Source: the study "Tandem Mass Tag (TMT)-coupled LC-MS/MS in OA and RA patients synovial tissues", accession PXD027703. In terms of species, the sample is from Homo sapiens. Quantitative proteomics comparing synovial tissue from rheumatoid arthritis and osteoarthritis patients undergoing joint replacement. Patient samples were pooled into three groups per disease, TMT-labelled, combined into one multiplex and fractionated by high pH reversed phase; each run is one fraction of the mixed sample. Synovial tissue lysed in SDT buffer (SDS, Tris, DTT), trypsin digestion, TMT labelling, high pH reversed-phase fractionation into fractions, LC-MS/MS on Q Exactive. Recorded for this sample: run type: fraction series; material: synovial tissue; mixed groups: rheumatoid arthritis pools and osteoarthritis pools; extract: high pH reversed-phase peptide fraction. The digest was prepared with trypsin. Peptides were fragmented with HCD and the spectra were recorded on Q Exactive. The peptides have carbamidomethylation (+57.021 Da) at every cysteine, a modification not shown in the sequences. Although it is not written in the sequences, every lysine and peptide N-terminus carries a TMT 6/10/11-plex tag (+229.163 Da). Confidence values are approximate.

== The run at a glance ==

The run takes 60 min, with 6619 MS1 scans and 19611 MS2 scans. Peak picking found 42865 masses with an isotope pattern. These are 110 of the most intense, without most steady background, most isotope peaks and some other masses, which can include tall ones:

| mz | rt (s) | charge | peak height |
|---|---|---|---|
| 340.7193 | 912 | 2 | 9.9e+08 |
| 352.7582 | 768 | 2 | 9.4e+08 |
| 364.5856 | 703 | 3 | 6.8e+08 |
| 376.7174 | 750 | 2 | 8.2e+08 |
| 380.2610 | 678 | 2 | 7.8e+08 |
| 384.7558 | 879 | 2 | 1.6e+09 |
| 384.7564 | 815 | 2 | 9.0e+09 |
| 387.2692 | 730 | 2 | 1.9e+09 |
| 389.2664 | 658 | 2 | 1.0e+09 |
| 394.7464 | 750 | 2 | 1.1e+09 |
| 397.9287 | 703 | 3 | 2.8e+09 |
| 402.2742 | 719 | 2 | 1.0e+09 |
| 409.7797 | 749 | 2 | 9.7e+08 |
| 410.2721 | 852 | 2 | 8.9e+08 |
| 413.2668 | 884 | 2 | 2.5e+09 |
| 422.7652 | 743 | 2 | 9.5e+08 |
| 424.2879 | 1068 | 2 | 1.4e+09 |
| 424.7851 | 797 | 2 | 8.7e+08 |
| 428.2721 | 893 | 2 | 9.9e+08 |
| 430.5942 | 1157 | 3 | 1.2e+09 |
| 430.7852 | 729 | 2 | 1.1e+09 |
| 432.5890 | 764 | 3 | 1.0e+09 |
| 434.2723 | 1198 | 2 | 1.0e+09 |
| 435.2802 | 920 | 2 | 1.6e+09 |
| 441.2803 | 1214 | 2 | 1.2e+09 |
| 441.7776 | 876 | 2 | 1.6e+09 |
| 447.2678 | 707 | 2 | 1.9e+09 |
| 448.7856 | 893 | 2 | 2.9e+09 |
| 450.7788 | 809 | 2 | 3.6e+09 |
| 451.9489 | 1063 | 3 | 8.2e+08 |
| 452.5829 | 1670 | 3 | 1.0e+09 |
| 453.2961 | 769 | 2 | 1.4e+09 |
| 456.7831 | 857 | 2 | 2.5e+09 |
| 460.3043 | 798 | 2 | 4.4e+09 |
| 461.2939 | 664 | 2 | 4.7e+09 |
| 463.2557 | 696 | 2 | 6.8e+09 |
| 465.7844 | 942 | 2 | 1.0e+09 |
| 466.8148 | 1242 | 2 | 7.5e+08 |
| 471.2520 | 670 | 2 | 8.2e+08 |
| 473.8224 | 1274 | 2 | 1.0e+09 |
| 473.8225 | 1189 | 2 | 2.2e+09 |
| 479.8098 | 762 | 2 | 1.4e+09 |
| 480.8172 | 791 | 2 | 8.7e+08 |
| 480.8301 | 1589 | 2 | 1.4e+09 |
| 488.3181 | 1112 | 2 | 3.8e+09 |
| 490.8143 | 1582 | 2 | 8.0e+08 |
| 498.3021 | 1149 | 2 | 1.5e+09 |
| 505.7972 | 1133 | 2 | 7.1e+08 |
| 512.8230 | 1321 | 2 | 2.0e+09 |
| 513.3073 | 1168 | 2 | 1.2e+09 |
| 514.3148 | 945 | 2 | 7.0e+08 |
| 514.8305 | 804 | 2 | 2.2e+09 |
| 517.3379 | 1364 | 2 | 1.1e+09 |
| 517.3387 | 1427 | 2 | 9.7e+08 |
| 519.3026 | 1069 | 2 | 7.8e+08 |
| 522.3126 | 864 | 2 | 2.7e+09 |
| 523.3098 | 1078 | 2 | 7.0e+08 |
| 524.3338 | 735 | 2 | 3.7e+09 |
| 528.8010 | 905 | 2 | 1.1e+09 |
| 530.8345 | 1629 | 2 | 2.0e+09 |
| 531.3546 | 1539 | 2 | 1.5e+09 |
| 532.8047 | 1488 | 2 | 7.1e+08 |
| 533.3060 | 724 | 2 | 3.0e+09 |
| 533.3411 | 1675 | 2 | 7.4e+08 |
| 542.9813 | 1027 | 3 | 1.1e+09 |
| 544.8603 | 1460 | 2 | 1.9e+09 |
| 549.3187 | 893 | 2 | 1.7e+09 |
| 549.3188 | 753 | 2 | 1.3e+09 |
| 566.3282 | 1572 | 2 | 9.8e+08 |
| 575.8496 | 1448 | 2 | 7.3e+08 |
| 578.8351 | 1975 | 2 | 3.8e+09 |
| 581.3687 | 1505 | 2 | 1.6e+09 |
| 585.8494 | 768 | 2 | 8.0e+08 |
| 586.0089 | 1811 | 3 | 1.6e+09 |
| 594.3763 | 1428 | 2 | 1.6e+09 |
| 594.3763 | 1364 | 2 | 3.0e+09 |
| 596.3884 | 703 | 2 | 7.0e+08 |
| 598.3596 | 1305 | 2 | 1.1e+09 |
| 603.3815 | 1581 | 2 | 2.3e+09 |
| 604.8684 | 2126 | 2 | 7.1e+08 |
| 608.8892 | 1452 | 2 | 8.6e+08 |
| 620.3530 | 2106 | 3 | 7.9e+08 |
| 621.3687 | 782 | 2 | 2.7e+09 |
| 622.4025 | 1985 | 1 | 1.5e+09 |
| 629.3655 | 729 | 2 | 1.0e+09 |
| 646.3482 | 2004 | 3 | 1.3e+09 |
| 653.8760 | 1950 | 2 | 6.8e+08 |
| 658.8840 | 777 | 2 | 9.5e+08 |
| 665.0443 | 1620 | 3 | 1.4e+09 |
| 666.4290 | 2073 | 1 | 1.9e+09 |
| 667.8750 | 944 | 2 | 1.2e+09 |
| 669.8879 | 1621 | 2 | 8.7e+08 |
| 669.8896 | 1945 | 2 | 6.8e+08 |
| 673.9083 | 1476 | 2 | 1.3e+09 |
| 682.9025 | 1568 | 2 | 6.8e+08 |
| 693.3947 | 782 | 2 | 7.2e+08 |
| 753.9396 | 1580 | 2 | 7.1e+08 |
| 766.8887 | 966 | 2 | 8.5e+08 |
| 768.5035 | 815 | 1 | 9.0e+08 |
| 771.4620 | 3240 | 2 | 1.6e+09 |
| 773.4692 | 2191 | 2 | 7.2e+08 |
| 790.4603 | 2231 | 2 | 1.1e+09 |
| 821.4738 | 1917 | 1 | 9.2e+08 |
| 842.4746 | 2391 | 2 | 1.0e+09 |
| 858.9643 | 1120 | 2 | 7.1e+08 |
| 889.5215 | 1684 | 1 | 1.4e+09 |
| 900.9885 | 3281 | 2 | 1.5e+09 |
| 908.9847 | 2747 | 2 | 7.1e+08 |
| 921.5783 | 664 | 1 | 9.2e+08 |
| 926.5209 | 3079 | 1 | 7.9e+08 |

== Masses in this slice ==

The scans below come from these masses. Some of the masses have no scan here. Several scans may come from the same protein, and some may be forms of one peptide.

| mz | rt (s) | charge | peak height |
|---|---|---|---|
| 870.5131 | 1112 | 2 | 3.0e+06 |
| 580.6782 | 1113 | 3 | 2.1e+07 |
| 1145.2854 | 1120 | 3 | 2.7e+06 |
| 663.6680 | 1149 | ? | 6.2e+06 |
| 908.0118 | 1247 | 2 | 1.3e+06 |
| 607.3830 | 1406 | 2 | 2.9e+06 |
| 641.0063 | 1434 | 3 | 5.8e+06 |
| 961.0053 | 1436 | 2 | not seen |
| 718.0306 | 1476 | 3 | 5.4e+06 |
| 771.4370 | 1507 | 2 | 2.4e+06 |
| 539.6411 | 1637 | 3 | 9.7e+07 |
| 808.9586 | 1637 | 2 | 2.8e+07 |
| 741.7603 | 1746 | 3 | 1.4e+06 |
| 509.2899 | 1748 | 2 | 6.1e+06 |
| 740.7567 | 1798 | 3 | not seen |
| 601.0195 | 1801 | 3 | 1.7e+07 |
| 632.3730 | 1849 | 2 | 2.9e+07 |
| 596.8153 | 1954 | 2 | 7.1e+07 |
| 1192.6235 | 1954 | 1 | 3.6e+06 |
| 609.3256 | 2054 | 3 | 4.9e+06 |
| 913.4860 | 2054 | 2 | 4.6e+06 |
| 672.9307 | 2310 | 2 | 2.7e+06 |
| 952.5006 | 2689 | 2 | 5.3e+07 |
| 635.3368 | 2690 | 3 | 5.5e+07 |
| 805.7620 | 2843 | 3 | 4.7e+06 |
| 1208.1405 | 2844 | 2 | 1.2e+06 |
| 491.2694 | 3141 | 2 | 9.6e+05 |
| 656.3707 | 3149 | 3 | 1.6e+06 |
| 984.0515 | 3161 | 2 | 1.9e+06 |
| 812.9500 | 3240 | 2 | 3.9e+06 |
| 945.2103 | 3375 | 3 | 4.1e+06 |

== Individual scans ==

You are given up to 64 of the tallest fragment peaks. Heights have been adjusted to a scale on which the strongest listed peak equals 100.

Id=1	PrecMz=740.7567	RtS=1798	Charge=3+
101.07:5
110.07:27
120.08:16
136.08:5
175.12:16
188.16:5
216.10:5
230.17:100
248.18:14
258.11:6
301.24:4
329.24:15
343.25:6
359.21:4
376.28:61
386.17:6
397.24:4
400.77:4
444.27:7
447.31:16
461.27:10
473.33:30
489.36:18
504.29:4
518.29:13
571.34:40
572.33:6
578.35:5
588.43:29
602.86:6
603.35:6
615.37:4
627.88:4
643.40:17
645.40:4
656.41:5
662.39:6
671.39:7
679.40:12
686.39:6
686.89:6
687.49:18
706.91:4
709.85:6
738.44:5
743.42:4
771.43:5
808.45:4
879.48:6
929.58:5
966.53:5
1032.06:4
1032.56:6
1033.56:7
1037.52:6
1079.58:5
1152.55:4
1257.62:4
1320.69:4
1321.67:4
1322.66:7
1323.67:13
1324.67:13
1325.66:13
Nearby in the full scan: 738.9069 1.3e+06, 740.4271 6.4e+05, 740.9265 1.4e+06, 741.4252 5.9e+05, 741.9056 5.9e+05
Ion assignments:
m/z 230.17: cleaved tag
m/z 301.24: a1
m/z 329.24: b1
m/z 376.28: y1
m/z 400.77: b3(2+)
m/z 447.31: y2
m/z 571.34: b6(2+)
m/z 578.35: y3
m/z 627.88: b7(2+)
m/z 662.39: y4-17
m/z 671.39: b8(2+)
m/z 679.40: y4
m/z 706.91: b9(2+)
m/z 771.43: b10(2+)
m/z 808.45: y5
m/z 879.48: y6
m/z 966.53: y7
m/z 1079.58: y8
m/z 1323.67: y10
m/z 1324.67: y10 iso1
Rank 1: VKNPEDLSAETMAK (99%)

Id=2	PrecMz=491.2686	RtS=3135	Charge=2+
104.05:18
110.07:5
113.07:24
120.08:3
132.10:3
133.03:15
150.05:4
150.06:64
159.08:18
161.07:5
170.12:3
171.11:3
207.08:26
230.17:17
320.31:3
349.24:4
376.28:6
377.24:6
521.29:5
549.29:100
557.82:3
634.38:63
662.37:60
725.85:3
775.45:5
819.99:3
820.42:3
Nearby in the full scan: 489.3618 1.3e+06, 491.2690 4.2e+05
Ion assignments:
m/z 104.05: immonium M
m/z 120.08: immonium F
m/z 150.06: y1
m/z 171.11: int GI
m/z 207.08: y2
m/z 230.17: cleaved tag
m/z 349.24: a1
m/z 377.24: b1
m/z 521.29: a3
m/z 549.29: b3
m/z 634.38: a4
m/z 662.37: b4
m/z 775.45: b5
Rank 1: FDGILGM (95%)

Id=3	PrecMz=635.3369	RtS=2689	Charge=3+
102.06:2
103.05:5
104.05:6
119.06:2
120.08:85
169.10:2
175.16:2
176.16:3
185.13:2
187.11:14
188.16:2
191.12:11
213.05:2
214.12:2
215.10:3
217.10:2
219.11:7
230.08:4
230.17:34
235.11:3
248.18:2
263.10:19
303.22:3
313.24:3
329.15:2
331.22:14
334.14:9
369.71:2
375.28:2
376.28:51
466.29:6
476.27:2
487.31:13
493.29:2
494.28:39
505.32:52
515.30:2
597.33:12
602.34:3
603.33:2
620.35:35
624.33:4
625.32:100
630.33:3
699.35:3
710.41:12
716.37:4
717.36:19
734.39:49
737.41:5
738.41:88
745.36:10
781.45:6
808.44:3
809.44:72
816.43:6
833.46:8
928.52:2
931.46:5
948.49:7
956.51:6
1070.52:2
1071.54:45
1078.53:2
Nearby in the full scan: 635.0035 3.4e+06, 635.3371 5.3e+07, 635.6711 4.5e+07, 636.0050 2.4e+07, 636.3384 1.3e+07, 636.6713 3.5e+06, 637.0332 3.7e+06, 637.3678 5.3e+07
Ion assignments:
m/z 102.06: immonium E
m/z 104.05: immonium M
m/z 120.08: immonium F
m/z 185.13: int LA
m/z 187.11: int DV-28
m/z 191.12: int AF-28
m/z 214.12: int VN
m/z 215.10: int DV
m/z 219.11: int AF
m/z 230.08: int ND
m/z 230.17: cleaved tag
m/z 235.11: int FD-28
m/z 263.10: int FD
m/z 303.22: a1
m/z 329.15: int DVN
m/z 331.22: b1
m/z 334.14: int AFD
m/z 376.28: y1
m/z 466.29: a2
m/z 476.27: b2-18
m/z 487.31: y2-18
m/z 494.28: b2
m/z 505.32: y2
m/z 597.33: a3
m/z 602.34: y3-18
m/z 620.35: y3
m/z 625.32: b3
m/z 710.41: a4
m/z 716.37: y4-18
m/z 717.36: y4-17
m/z 734.39: y4
m/z 738.41: b4
m/z 781.45: a5
m/z 809.44: b5
m/z 816.43: y5-17
m/z 833.46: y5
m/z 928.52: a6
m/z 931.46: y6-17
m/z 948.49: y6
m/z 956.51: b6
m/z 1071.54: b7
m/z 1078.53: y7-17
Rank 1: TYMLAFDVNDEK (99%)

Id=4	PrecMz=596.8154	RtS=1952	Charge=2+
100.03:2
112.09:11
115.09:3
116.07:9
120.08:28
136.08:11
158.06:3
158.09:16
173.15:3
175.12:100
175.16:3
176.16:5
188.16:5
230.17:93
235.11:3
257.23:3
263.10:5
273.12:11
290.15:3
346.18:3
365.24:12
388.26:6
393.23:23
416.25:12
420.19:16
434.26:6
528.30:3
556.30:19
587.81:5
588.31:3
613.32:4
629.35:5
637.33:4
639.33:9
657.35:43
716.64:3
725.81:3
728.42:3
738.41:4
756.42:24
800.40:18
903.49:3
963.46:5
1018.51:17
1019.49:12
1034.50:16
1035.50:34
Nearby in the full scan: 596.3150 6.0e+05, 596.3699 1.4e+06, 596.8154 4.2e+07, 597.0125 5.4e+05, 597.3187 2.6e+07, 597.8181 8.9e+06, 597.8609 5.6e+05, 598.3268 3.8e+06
Ion assignments:
m/z 112.09: immonium R-17
m/z 120.08: immonium F
m/z 136.08: immonium Y
m/z 158.09: y1-17
m/z 175.12: y1
m/z 230.17: cleaved tag
m/z 235.11: int FD-28
m/z 263.10: int FD
m/z 273.12: y2-17
m/z 290.15: y2
m/z 365.24: a1
m/z 393.23: b1
m/z 420.19: y3-17
m/z 528.30: a2
m/z 556.30: b2
m/z 587.81: p-18(2+)
m/z 588.31: p-17(2+)
m/z 629.35: a3
m/z 637.33: y5
m/z 639.33: b3-18
m/z 657.35: b3
m/z 728.42: a4
m/z 738.41: b4-18
m/z 756.42: b4
m/z 800.40: y6
m/z 1018.51: b6
Rank 1: YYTVFDR (99%)

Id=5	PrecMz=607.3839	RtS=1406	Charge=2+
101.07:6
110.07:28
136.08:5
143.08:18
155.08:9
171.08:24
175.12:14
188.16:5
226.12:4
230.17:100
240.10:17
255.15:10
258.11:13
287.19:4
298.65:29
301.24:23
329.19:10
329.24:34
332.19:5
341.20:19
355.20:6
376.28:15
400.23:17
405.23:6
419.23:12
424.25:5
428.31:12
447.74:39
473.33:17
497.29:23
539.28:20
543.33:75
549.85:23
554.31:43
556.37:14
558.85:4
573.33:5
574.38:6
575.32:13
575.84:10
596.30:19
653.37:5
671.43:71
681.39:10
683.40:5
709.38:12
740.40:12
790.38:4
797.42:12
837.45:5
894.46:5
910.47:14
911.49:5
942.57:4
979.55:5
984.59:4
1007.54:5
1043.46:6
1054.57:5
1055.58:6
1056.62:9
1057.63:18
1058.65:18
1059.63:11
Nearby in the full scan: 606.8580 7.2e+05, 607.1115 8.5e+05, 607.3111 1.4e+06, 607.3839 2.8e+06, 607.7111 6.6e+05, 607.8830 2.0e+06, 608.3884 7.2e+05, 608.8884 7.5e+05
Ion assignments:
m/z 230.17: cleaved tag
m/z 301.24: a1
m/z 329.24: b1
m/z 428.31: b2
m/z 473.33: y2
m/z 543.33: b3
m/z 549.85: b6(2+)
m/z 556.37: y3-18
m/z 574.38: y3
m/z 671.43: y4
Rank 1: VVDPTKP (98%)

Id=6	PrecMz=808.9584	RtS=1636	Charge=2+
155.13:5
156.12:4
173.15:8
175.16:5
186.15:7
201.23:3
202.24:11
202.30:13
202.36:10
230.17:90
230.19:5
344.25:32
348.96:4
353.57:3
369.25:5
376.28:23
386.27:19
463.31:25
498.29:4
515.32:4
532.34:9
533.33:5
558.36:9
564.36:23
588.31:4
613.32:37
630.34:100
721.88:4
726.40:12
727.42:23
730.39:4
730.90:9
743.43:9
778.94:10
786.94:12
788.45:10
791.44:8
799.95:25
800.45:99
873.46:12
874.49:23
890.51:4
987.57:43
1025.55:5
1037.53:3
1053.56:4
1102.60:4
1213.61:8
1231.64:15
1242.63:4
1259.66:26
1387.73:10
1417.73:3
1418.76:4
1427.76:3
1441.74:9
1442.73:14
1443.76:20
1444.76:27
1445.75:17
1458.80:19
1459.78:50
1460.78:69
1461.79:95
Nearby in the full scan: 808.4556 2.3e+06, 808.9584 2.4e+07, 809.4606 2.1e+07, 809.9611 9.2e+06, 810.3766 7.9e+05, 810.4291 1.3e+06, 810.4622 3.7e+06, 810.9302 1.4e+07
Ion assignments:
m/z 230.17: cleaved tag
m/z 376.28: y1
m/z 386.27: b1
m/z 463.31: y2
m/z 498.29: b2-17
m/z 515.32: b2
m/z 564.36: y3
m/z 613.32: b3-17
m/z 630.34: b3
m/z 726.40: b4-17
m/z 727.42: y4
m/z 743.43: b4
m/z 799.95: p-18(2+)
m/z 800.45: p-17(2+)
m/z 873.46: b5-17
m/z 874.49: y5
m/z 890.51: b5
m/z 987.57: y6
m/z 1053.56: b6
m/z 1102.60: y7
m/z 1213.61: y8-18
m/z 1231.64: y8
Rank 1: REDIFYTSK (99%)

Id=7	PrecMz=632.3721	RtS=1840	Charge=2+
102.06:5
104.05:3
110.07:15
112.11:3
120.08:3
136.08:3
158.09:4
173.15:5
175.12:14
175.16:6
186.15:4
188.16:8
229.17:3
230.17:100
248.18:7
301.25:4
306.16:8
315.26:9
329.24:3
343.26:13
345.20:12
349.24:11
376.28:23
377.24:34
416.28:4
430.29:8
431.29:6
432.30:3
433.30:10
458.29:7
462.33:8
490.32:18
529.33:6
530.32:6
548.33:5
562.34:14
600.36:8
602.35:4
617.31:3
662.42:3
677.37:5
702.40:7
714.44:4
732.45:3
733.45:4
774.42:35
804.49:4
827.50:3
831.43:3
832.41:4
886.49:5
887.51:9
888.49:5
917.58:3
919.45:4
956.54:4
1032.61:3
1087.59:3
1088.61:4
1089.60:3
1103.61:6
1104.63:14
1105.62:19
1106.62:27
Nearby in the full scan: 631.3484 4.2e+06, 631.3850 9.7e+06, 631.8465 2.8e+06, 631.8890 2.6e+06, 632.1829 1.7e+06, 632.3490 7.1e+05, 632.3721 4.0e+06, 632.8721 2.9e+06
Ion assignments:
m/z 102.06: immonium E
m/z 120.08: immonium F
m/z 230.17: cleaved tag
m/z 349.24: a1
m/z 376.28: y1
m/z 377.24: b1
m/z 562.34: y3
m/z 677.37: y4
m/z 702.40: b4
m/z 887.51: y6
Rank 1: FPLDGEK (30%); else FPEVEGK (20%)

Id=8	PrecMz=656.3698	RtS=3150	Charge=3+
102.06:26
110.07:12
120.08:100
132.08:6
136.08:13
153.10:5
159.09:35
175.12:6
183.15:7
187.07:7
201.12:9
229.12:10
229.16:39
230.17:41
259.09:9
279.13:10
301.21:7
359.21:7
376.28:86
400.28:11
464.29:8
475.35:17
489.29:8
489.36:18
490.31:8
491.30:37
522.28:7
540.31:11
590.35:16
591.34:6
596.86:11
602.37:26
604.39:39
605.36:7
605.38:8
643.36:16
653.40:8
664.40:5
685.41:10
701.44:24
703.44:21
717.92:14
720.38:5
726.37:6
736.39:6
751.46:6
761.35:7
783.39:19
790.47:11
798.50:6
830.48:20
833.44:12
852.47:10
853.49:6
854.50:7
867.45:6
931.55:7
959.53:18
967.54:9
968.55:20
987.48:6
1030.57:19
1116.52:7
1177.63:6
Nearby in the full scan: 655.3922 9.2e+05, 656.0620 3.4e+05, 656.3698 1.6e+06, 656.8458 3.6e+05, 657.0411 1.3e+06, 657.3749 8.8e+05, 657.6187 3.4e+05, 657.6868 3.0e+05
Ion assignments:
m/z 102.06: immonium E
m/z 120.08: immonium F
m/z 159.09: immonium W
m/z 201.12: int VE-28
m/z 229.12: int VE
m/z 230.17: cleaved tag
m/z 259.09: int EE
m/z 376.28: y1
m/z 489.29: b3
m/z 491.30: y2
m/z 602.37: b4
m/z 604.39: y3
m/z 701.44: b5
m/z 790.47: y4
m/z 830.48: b6
m/z 959.53: b7
m/z 1030.57: b8
m/z 1177.63: b9
Rank 1: TGTLVEEAFWIDK (99%)

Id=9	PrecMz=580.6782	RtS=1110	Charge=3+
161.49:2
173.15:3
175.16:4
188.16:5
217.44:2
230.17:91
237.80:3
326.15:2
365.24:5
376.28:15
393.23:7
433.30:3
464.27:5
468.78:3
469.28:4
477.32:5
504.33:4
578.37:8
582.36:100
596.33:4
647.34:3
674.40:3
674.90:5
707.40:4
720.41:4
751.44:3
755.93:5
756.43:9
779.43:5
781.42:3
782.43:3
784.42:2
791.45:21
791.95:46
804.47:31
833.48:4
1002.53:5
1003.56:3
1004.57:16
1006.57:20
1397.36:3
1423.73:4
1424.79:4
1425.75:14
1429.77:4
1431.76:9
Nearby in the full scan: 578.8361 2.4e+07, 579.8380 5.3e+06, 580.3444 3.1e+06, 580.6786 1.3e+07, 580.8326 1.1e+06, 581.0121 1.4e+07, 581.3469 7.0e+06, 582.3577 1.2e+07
Ion assignments:
m/z 230.17: cleaved tag
m/z 365.24: a1
m/z 376.28: y1
m/z 393.23: b1
m/z 464.27: b2
m/z 468.78: b4(2+)
m/z 477.32: y2
m/z 578.37: y3
m/z 674.40: y8(2+)
m/z 674.90: y8(2+) iso1
m/z 707.40: y4
m/z 804.47: y5
Rank 1: YADKPETTK (99%)

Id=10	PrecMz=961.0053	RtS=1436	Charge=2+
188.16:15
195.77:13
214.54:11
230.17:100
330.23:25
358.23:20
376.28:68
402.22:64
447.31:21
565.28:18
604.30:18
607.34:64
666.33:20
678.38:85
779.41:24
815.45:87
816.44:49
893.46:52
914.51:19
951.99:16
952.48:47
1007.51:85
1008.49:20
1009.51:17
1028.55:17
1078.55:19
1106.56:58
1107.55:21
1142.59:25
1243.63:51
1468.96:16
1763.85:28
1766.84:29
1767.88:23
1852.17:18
Ion assignments:
m/z 230.17: cleaved tag
m/z 376.28: y1
m/z 402.22: b2
m/z 447.31: y2
m/z 565.28: b3
m/z 607.34: y3
m/z 666.33: b4
m/z 678.38: y4
m/z 779.41: b5
m/z 815.45: y5
m/z 893.46: b6
m/z 914.51: y6
m/z 951.99: p-18(2+)
m/z 952.48: p-17(2+)
m/z 1007.51: b7
m/z 1028.55: y7
m/z 1106.56: b8
m/z 1142.59: y8
m/z 1243.63: b9
Rank 1: GDYTLNNVHACAK (99%)

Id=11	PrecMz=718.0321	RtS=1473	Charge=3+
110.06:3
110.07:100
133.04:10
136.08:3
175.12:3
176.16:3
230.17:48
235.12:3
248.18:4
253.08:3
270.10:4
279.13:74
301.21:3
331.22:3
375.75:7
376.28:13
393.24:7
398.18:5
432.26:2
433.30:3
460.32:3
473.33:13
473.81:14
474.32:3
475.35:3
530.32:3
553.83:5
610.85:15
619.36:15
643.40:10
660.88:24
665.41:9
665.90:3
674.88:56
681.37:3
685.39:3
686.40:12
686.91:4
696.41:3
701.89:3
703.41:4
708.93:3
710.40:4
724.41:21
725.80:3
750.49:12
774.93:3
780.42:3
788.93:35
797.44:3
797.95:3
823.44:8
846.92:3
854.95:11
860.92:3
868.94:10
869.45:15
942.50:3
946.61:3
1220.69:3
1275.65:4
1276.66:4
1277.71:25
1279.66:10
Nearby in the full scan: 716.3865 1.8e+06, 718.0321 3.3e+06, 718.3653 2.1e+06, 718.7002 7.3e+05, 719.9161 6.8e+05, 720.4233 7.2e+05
Ion assignments:
m/z 110.07: immonium H
m/z 133.04: immonium C(cam)
m/z 136.08: immonium Y
m/z 230.17: cleaved tag
m/z 235.12: int HP
m/z 279.13: y2
m/z 375.75: b2(2+)
m/z 393.24: b1
m/z 398.18: y3-18
m/z 473.81: b4(2+)
m/z 553.83: b5(2+)
m/z 610.85: b6(2+)
m/z 674.88: b7(2+)
m/z 724.41: b8(2+)
m/z 750.49: b2
m/z 780.42: b9-17(2+)
m/z 788.93: b9(2+)
m/z 868.94: b10(2+)
m/z 869.45: b10(2+) iso1
m/z 946.61: b4
m/z 1220.69: b6
Rank 1: YKPVCNQVECHPY (99%)

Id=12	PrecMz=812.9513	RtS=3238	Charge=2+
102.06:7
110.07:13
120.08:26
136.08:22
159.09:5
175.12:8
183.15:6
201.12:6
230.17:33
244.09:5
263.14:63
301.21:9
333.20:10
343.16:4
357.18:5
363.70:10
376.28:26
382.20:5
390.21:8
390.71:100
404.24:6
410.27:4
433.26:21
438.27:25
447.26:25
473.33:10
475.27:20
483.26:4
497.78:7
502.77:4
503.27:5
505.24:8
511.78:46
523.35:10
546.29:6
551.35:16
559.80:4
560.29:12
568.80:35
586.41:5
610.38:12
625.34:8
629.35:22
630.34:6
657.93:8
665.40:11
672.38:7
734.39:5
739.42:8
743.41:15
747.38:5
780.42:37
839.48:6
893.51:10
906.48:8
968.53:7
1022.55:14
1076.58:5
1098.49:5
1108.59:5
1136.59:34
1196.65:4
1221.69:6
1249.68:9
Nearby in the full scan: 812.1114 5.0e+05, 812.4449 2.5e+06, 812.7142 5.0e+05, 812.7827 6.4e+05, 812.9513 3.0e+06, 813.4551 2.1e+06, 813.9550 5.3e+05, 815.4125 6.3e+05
Ion assignments:
m/z 102.06: immonium E
m/z 110.07: immonium H
m/z 120.08: immonium F
m/z 230.17: cleaved tag
m/z 244.09: int EN
m/z 263.14: y2
m/z 301.21: b1
m/z 343.16: int LND
m/z 357.18: int LEN
m/z 410.27: a2
m/z 438.27: b2
m/z 447.26: b6(2+)
m/z 502.77: b7-18(2+)
m/z 503.27: b7-17(2+)
m/z 511.78: b7(2+)
m/z 551.35: b3
m/z 559.80: b8-18(2+)
m/z 560.29: b8-17(2+)
m/z 568.80: b8(2+)
m/z 625.34: b9(2+)
m/z 665.40: b4
m/z 780.42: b5
m/z 893.51: b6
m/z 1022.55: b7
m/z 1108.59: a8
m/z 1136.59: b8
m/z 1221.69: a9
m/z 1249.68: b9
Rank 1: AHLNDLENIIPF (99%)

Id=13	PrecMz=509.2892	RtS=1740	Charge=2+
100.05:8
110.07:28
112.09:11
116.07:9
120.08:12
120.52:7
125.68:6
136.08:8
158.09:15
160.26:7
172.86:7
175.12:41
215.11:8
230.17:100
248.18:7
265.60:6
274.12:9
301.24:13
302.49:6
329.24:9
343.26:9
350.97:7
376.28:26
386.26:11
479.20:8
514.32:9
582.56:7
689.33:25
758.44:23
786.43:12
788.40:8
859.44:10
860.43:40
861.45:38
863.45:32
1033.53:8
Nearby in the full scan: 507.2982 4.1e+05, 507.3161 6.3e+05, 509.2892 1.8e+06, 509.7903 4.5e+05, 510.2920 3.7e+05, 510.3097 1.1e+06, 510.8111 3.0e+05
Ion assignments: none
Rank 1: unassigned

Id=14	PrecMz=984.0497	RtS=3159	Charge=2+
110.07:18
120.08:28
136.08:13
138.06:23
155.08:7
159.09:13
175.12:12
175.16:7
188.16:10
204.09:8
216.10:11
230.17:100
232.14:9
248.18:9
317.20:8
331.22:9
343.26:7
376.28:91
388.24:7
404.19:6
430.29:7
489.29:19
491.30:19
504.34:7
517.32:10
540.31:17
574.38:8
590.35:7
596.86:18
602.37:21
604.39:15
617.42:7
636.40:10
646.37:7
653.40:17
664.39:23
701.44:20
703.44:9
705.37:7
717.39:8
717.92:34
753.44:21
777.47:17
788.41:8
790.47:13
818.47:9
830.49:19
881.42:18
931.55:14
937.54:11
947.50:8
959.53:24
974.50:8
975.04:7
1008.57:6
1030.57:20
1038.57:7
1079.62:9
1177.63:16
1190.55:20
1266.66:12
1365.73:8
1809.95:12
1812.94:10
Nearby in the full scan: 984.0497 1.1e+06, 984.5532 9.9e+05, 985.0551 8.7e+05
The same neutral mass as scan 8, at another charge and at about the same time. The peaks in common include scan 8's b6, b7, b8, b9, y1, y2, y3 and y4.
Ion assignments:
m/z 120.08: immonium F
m/z 159.09: immonium W
m/z 230.17: cleaved tag
m/z 331.22: b1
m/z 376.28: y1
m/z 388.24: b2
m/z 489.29: b3
m/z 491.30: y2
m/z 574.38: a4
m/z 602.37: b4
m/z 604.39: y3
m/z 701.44: b5
m/z 790.47: y4
m/z 830.49: b6
m/z 937.54: y5
m/z 959.53: b7
m/z 975.04: p-18(2+)
m/z 1008.57: y6
m/z 1030.57: b8
m/z 1177.63: b9
m/z 1266.66: y8
m/z 1365.73: y9
Rank 1: TGTLVEEAFWIDK (99%)

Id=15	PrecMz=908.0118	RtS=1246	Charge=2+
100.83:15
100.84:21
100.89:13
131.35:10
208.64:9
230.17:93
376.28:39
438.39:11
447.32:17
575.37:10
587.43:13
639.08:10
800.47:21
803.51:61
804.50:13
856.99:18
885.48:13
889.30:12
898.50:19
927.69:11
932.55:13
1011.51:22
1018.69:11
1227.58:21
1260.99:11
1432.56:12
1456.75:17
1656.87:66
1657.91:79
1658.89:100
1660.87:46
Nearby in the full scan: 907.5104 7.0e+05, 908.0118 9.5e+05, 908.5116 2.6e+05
Ion assignments:
m/z 230.17: cleaved tag
m/z 376.28: y1
m/z 447.32: y2
m/z 575.37: y3
m/z 587.43: b1
m/z 803.51: b3
m/z 898.50: p-18(2+)
m/z 932.55: b4
m/z 1011.51: y6
m/z 1227.58: y8
Rank 1: KTDEFCQAK at M+1 (99%)

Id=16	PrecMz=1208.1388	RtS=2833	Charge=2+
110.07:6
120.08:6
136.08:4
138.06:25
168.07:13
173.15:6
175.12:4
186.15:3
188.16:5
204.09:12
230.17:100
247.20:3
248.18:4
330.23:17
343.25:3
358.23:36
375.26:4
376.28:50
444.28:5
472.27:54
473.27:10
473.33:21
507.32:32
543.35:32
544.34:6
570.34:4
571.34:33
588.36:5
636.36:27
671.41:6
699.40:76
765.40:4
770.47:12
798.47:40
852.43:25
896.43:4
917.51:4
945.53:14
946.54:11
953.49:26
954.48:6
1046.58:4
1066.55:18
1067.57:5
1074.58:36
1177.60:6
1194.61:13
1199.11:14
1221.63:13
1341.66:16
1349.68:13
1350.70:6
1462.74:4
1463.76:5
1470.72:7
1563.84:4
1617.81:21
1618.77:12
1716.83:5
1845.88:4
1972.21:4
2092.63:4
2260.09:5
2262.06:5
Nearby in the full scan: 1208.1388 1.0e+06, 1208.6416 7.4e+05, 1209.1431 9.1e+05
Ion assignments:
m/z 120.08: immonium F
m/z 230.17: cleaved tag
m/z 330.23: a1
m/z 358.23: b1
m/z 376.28: y1
m/z 444.28: a2
m/z 472.27: b2
m/z 507.32: y2
m/z 543.35: a3
m/z 571.34: b3
m/z 636.36: y3
m/z 671.41: a4
m/z 699.40: b4
m/z 765.40: y4
m/z 770.47: a5
m/z 798.47: b5
m/z 852.43: y5
m/z 945.53: b6
m/z 953.49: y6
m/z 1066.55: y7
m/z 1074.58: b7
m/z 1177.60: y8-17
m/z 1194.61: y8
m/z 1221.63: b8
m/z 1470.72: y10
m/z 1563.84: b11
m/z 1617.81: y11
Rank 1: QNVQVFEFQLTSEEMK (99%)

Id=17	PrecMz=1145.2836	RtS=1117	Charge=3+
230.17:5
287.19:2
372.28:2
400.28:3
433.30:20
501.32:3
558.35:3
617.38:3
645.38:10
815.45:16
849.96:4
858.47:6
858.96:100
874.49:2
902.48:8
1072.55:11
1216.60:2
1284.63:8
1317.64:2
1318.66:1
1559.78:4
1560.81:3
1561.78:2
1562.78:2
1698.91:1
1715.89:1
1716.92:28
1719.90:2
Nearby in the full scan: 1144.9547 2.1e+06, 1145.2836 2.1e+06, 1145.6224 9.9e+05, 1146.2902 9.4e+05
Ion assignments: none
Rank 1: unidentified

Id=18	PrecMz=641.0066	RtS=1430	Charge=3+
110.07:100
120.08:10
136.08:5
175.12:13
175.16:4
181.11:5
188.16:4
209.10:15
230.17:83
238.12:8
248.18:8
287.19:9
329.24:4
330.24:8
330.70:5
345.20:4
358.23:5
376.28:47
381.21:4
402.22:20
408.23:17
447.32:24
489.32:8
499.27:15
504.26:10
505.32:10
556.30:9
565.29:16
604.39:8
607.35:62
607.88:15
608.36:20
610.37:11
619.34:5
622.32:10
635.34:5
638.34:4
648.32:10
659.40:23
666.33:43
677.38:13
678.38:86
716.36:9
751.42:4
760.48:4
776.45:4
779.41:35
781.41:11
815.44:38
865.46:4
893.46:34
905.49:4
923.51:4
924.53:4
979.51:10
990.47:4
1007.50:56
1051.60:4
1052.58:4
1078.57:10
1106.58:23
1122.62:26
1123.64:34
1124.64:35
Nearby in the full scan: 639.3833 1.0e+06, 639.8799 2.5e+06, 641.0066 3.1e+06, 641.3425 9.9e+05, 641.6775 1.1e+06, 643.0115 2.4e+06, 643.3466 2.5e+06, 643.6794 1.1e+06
The same neutral mass as scan 10, in a different charge state and at about the same time. The peaks in common include that scan's b6, b7, b8, y1, y2, y3, y4 and y5.
Ion assignments:
m/z 110.07: immonium H
m/z 136.08: immonium Y
m/z 181.11: int HA-28
m/z 209.10: int HA
m/z 230.17: cleaved tag
m/z 287.19: b1
m/z 376.28: y1
m/z 402.22: b2
m/z 408.23: y5(2+)
m/z 447.32: y2
m/z 565.29: b3
m/z 607.35: y3
m/z 622.32: b9(2+)
m/z 635.34: p-17(3+)
m/z 638.34: a4
m/z 648.32: b4-18
m/z 666.33: b4
m/z 678.38: y4
m/z 751.42: a5
m/z 779.41: b5
m/z 815.44: y5
m/z 865.46: a6
m/z 893.46: b6
m/z 979.51: a7
m/z 990.47: b7-17
m/z 1007.50: b7
m/z 1106.58: b8
Rank 1: GDYTLNNVHACAK (99%)

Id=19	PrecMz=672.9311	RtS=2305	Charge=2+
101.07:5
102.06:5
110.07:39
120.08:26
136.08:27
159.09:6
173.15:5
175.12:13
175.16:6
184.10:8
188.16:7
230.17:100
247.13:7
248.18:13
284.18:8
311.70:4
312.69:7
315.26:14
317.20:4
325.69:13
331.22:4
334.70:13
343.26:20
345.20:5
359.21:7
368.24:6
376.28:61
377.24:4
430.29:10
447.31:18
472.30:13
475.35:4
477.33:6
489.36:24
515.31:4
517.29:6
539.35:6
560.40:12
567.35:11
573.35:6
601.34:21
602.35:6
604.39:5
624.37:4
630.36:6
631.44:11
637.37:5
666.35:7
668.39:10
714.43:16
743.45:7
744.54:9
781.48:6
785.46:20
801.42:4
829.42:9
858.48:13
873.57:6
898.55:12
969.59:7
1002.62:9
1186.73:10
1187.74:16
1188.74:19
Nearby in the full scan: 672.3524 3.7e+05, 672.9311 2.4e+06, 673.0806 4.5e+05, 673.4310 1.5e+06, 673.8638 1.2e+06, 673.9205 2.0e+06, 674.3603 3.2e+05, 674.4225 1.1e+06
Ion assignments:
m/z 102.06: immonium E
m/z 230.17: cleaved tag
m/z 315.26: a1
m/z 343.26: b1
m/z 376.28: y1
m/z 430.29: y2-17
m/z 447.31: y2
m/z 472.30: b2
m/z 560.40: y3
m/z 573.35: a3
m/z 601.34: b3
m/z 631.44: y4
m/z 714.43: b4
m/z 785.46: b5
m/z 873.57: y6
m/z 898.55: b6
m/z 969.59: b7
m/z 1002.62: y7
Rank 1: IEELALAK (95%)

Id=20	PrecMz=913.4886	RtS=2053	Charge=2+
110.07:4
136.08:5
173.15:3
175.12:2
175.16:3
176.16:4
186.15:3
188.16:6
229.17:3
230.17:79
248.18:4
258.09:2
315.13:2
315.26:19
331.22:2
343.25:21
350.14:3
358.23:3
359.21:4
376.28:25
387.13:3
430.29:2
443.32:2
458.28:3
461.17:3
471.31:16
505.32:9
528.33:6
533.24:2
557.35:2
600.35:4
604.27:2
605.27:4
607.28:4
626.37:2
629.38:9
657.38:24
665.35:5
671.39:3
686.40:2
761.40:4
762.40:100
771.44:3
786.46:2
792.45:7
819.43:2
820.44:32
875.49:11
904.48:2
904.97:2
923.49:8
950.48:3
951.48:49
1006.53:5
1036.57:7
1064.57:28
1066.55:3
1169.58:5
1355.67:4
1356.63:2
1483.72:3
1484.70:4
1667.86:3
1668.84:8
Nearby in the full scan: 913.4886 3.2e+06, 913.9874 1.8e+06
Ion assignments:
m/z 136.08: immonium Y
m/z 230.17: cleaved tag
m/z 258.09: int PC
m/z 315.13: int QGE
m/z 315.26: a1
m/z 343.25: b1
m/z 350.14: int GEY
m/z 376.28: y1
m/z 387.13: int PCE
m/z 443.32: a2
m/z 471.31: b2
m/z 505.32: y2
m/z 528.33: b3
m/z 629.38: a4
m/z 657.38: b4
m/z 665.35: y3
m/z 762.40: y4
m/z 792.45: a5
m/z 820.44: b5
m/z 875.49: y5
m/z 904.48: p-18(2+)
m/z 904.97: p-17(2+)
m/z 923.49: a6
m/z 951.48: b6
m/z 1006.53: y6
m/z 1036.57: a7
m/z 1064.57: b7
m/z 1169.58: y7
m/z 1355.67: y9
m/z 1483.72: y10
Rank 1: IQGEYMIPCEK (99%)

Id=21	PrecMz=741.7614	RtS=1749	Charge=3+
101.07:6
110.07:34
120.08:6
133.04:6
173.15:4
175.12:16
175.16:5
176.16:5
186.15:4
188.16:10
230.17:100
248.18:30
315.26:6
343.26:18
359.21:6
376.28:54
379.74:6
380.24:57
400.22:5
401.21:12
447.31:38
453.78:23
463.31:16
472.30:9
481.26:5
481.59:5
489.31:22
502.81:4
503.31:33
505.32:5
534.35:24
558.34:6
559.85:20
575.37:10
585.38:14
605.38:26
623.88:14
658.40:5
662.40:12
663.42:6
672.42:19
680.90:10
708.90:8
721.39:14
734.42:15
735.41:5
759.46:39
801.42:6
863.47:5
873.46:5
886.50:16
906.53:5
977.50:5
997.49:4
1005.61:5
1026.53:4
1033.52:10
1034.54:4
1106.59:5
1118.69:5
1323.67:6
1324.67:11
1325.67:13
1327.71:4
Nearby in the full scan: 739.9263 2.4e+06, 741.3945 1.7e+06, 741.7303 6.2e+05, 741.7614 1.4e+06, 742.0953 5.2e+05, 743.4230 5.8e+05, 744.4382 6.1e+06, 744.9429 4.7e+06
Ion assignments:
m/z 101.07: immonium Q
m/z 120.08: immonium F
m/z 230.17: cleaved tag
m/z 376.28: y1
m/z 380.24: b3(2+)
m/z 447.31: y2
m/z 453.78: b4(2+)
m/z 503.31: b5(2+)
m/z 534.35: y3
m/z 559.85: b6(2+)
m/z 605.38: y4
m/z 623.88: b7(2+)
m/z 680.90: b8(2+)
m/z 734.42: y5
m/z 759.46: b3
m/z 801.42: b10-17(2+)
m/z 863.47: y6
m/z 906.53: b4
m/z 977.50: y7
m/z 1005.61: b5
m/z 1118.69: b6
Rank 1: KGDFVLQNEEASAK (99%)

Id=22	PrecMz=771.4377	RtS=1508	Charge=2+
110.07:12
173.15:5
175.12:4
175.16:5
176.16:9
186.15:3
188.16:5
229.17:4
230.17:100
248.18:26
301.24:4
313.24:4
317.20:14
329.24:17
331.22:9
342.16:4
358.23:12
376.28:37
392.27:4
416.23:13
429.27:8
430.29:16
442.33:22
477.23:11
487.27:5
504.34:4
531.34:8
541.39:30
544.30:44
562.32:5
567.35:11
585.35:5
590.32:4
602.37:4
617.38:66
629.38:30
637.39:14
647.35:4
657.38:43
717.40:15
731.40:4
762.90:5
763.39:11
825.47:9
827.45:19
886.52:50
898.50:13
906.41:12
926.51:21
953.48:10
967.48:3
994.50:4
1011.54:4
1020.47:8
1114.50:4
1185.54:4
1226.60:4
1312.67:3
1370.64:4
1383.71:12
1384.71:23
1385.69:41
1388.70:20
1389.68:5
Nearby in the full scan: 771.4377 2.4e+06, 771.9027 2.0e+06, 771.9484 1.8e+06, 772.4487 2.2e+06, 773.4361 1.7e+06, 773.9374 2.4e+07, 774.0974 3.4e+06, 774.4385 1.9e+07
Ion assignments:
m/z 230.17: cleaved tag
m/z 317.20: b1
m/z 376.28: y1
m/z 504.34: y2
m/z 531.34: b3
m/z 602.37: b4
m/z 717.40: b5
m/z 825.47: y5
m/z 967.48: b7
m/z 994.50: y7-17
m/z 1011.54: y7
Rank 1: STLADYSAQK (85%)

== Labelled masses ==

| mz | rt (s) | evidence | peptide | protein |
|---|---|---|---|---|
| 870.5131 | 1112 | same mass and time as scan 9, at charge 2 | YADKPETTK | ORM1 (or a close relative) |
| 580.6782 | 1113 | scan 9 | YADKPETTK | ORM1 (or a close relative) |
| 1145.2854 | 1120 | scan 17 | unassigned | - |
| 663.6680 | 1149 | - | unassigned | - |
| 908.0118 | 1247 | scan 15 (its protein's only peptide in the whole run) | KTDEFCQAK at M+1 | LEMD2 (rests on one peptide) |
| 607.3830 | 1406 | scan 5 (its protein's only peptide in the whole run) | VVDPTKP | SERPINA4 (rests on one peptide) |
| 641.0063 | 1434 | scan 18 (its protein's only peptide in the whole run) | GDYTLNNVHACAK | C8B (rests on one peptide) |
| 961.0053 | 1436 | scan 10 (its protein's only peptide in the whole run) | GDYTLNNVHACAK | C8B (rests on one peptide) |
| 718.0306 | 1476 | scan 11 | YKPVCNQVECHPY | AKR1C1 (or a close relative) |
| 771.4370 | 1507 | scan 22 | STLADYSAQK | ACIN1 |
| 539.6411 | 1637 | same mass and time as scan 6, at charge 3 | REDIFYTSK | AKR1C1 (or a close relative) |
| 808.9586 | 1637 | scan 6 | REDIFYTSK | AKR1C1 (or a close relative) |
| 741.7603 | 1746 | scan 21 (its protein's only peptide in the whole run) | KGDFVLQNEEASAK | GBP4 (rests on one peptide) |
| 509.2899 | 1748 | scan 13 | unassigned | - |
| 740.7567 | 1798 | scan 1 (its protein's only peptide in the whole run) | VKNPEDLSAETMAK | PPME1 (rests on one peptide) |
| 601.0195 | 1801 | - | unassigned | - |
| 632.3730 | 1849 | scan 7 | FPLDGEK (only a guess) | - |
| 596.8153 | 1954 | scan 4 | YYTVFDR | CTSD |
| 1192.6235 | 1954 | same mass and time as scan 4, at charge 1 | YYTVFDR | CTSD |
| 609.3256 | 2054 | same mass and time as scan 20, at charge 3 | IQGEYMIPCEK | CTSD |
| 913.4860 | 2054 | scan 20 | IQGEYMIPCEK | CTSD |
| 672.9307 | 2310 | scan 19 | IEELALAK | ACIN1 (or a close relative) |
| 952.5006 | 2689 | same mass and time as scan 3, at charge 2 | TYMLAFDVNDEK | ORM1 |
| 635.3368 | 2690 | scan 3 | TYMLAFDVNDEK | ORM1 |
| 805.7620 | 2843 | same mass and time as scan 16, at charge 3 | QNVQVFEFQLTSEEMK | AKR1C1 (or a close relative) |
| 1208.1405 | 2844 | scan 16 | QNVQVFEFQLTSEEMK | AKR1C1 (or a close relative) |
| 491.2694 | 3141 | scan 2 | FDGILGM | CTSD |
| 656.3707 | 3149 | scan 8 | TGTLVEEAFWIDK | ACIN1 |
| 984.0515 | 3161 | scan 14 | TGTLVEEAFWIDK | ACIN1 |
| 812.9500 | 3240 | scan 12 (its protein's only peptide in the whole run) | AHLNDLENIIPF | MGST1 (rests on one peptide) |
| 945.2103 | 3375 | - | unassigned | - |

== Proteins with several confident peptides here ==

- Scans 2, 4 and 20: 3 peptides of Cathepsin D (CTSD, P07339). These scans cover residues 195-201, 321-331 and 393-399 of its 412 residues.
- Scans 3 and 9: 2 peptides of Alpha-1-acid glycoprotein 1 (ORM1, P02763). These scans cover residues 127-138 and 145-153 of its 201 residues. 1 of the peptides could also come from a close relative.
- Scans 6, 11 and 16: 3 peptides of Aldo-keto reductase family 1 member C1 (AKR1C1, Q04828). These scans cover residues 76-84, 184-196 and 279-294 of its 323 residues. Each could also come from a close relative.
- Scans 8, 14, 19 and 22: 3 peptides of Apoptotic chromatin condensation inducer in the nucleus (ACIN1, Q9UKV3). These scans cover residues 507-516, 533-540 and 1035-1047 of its 1341 residues. 1 of the peptides could also come from a close relative.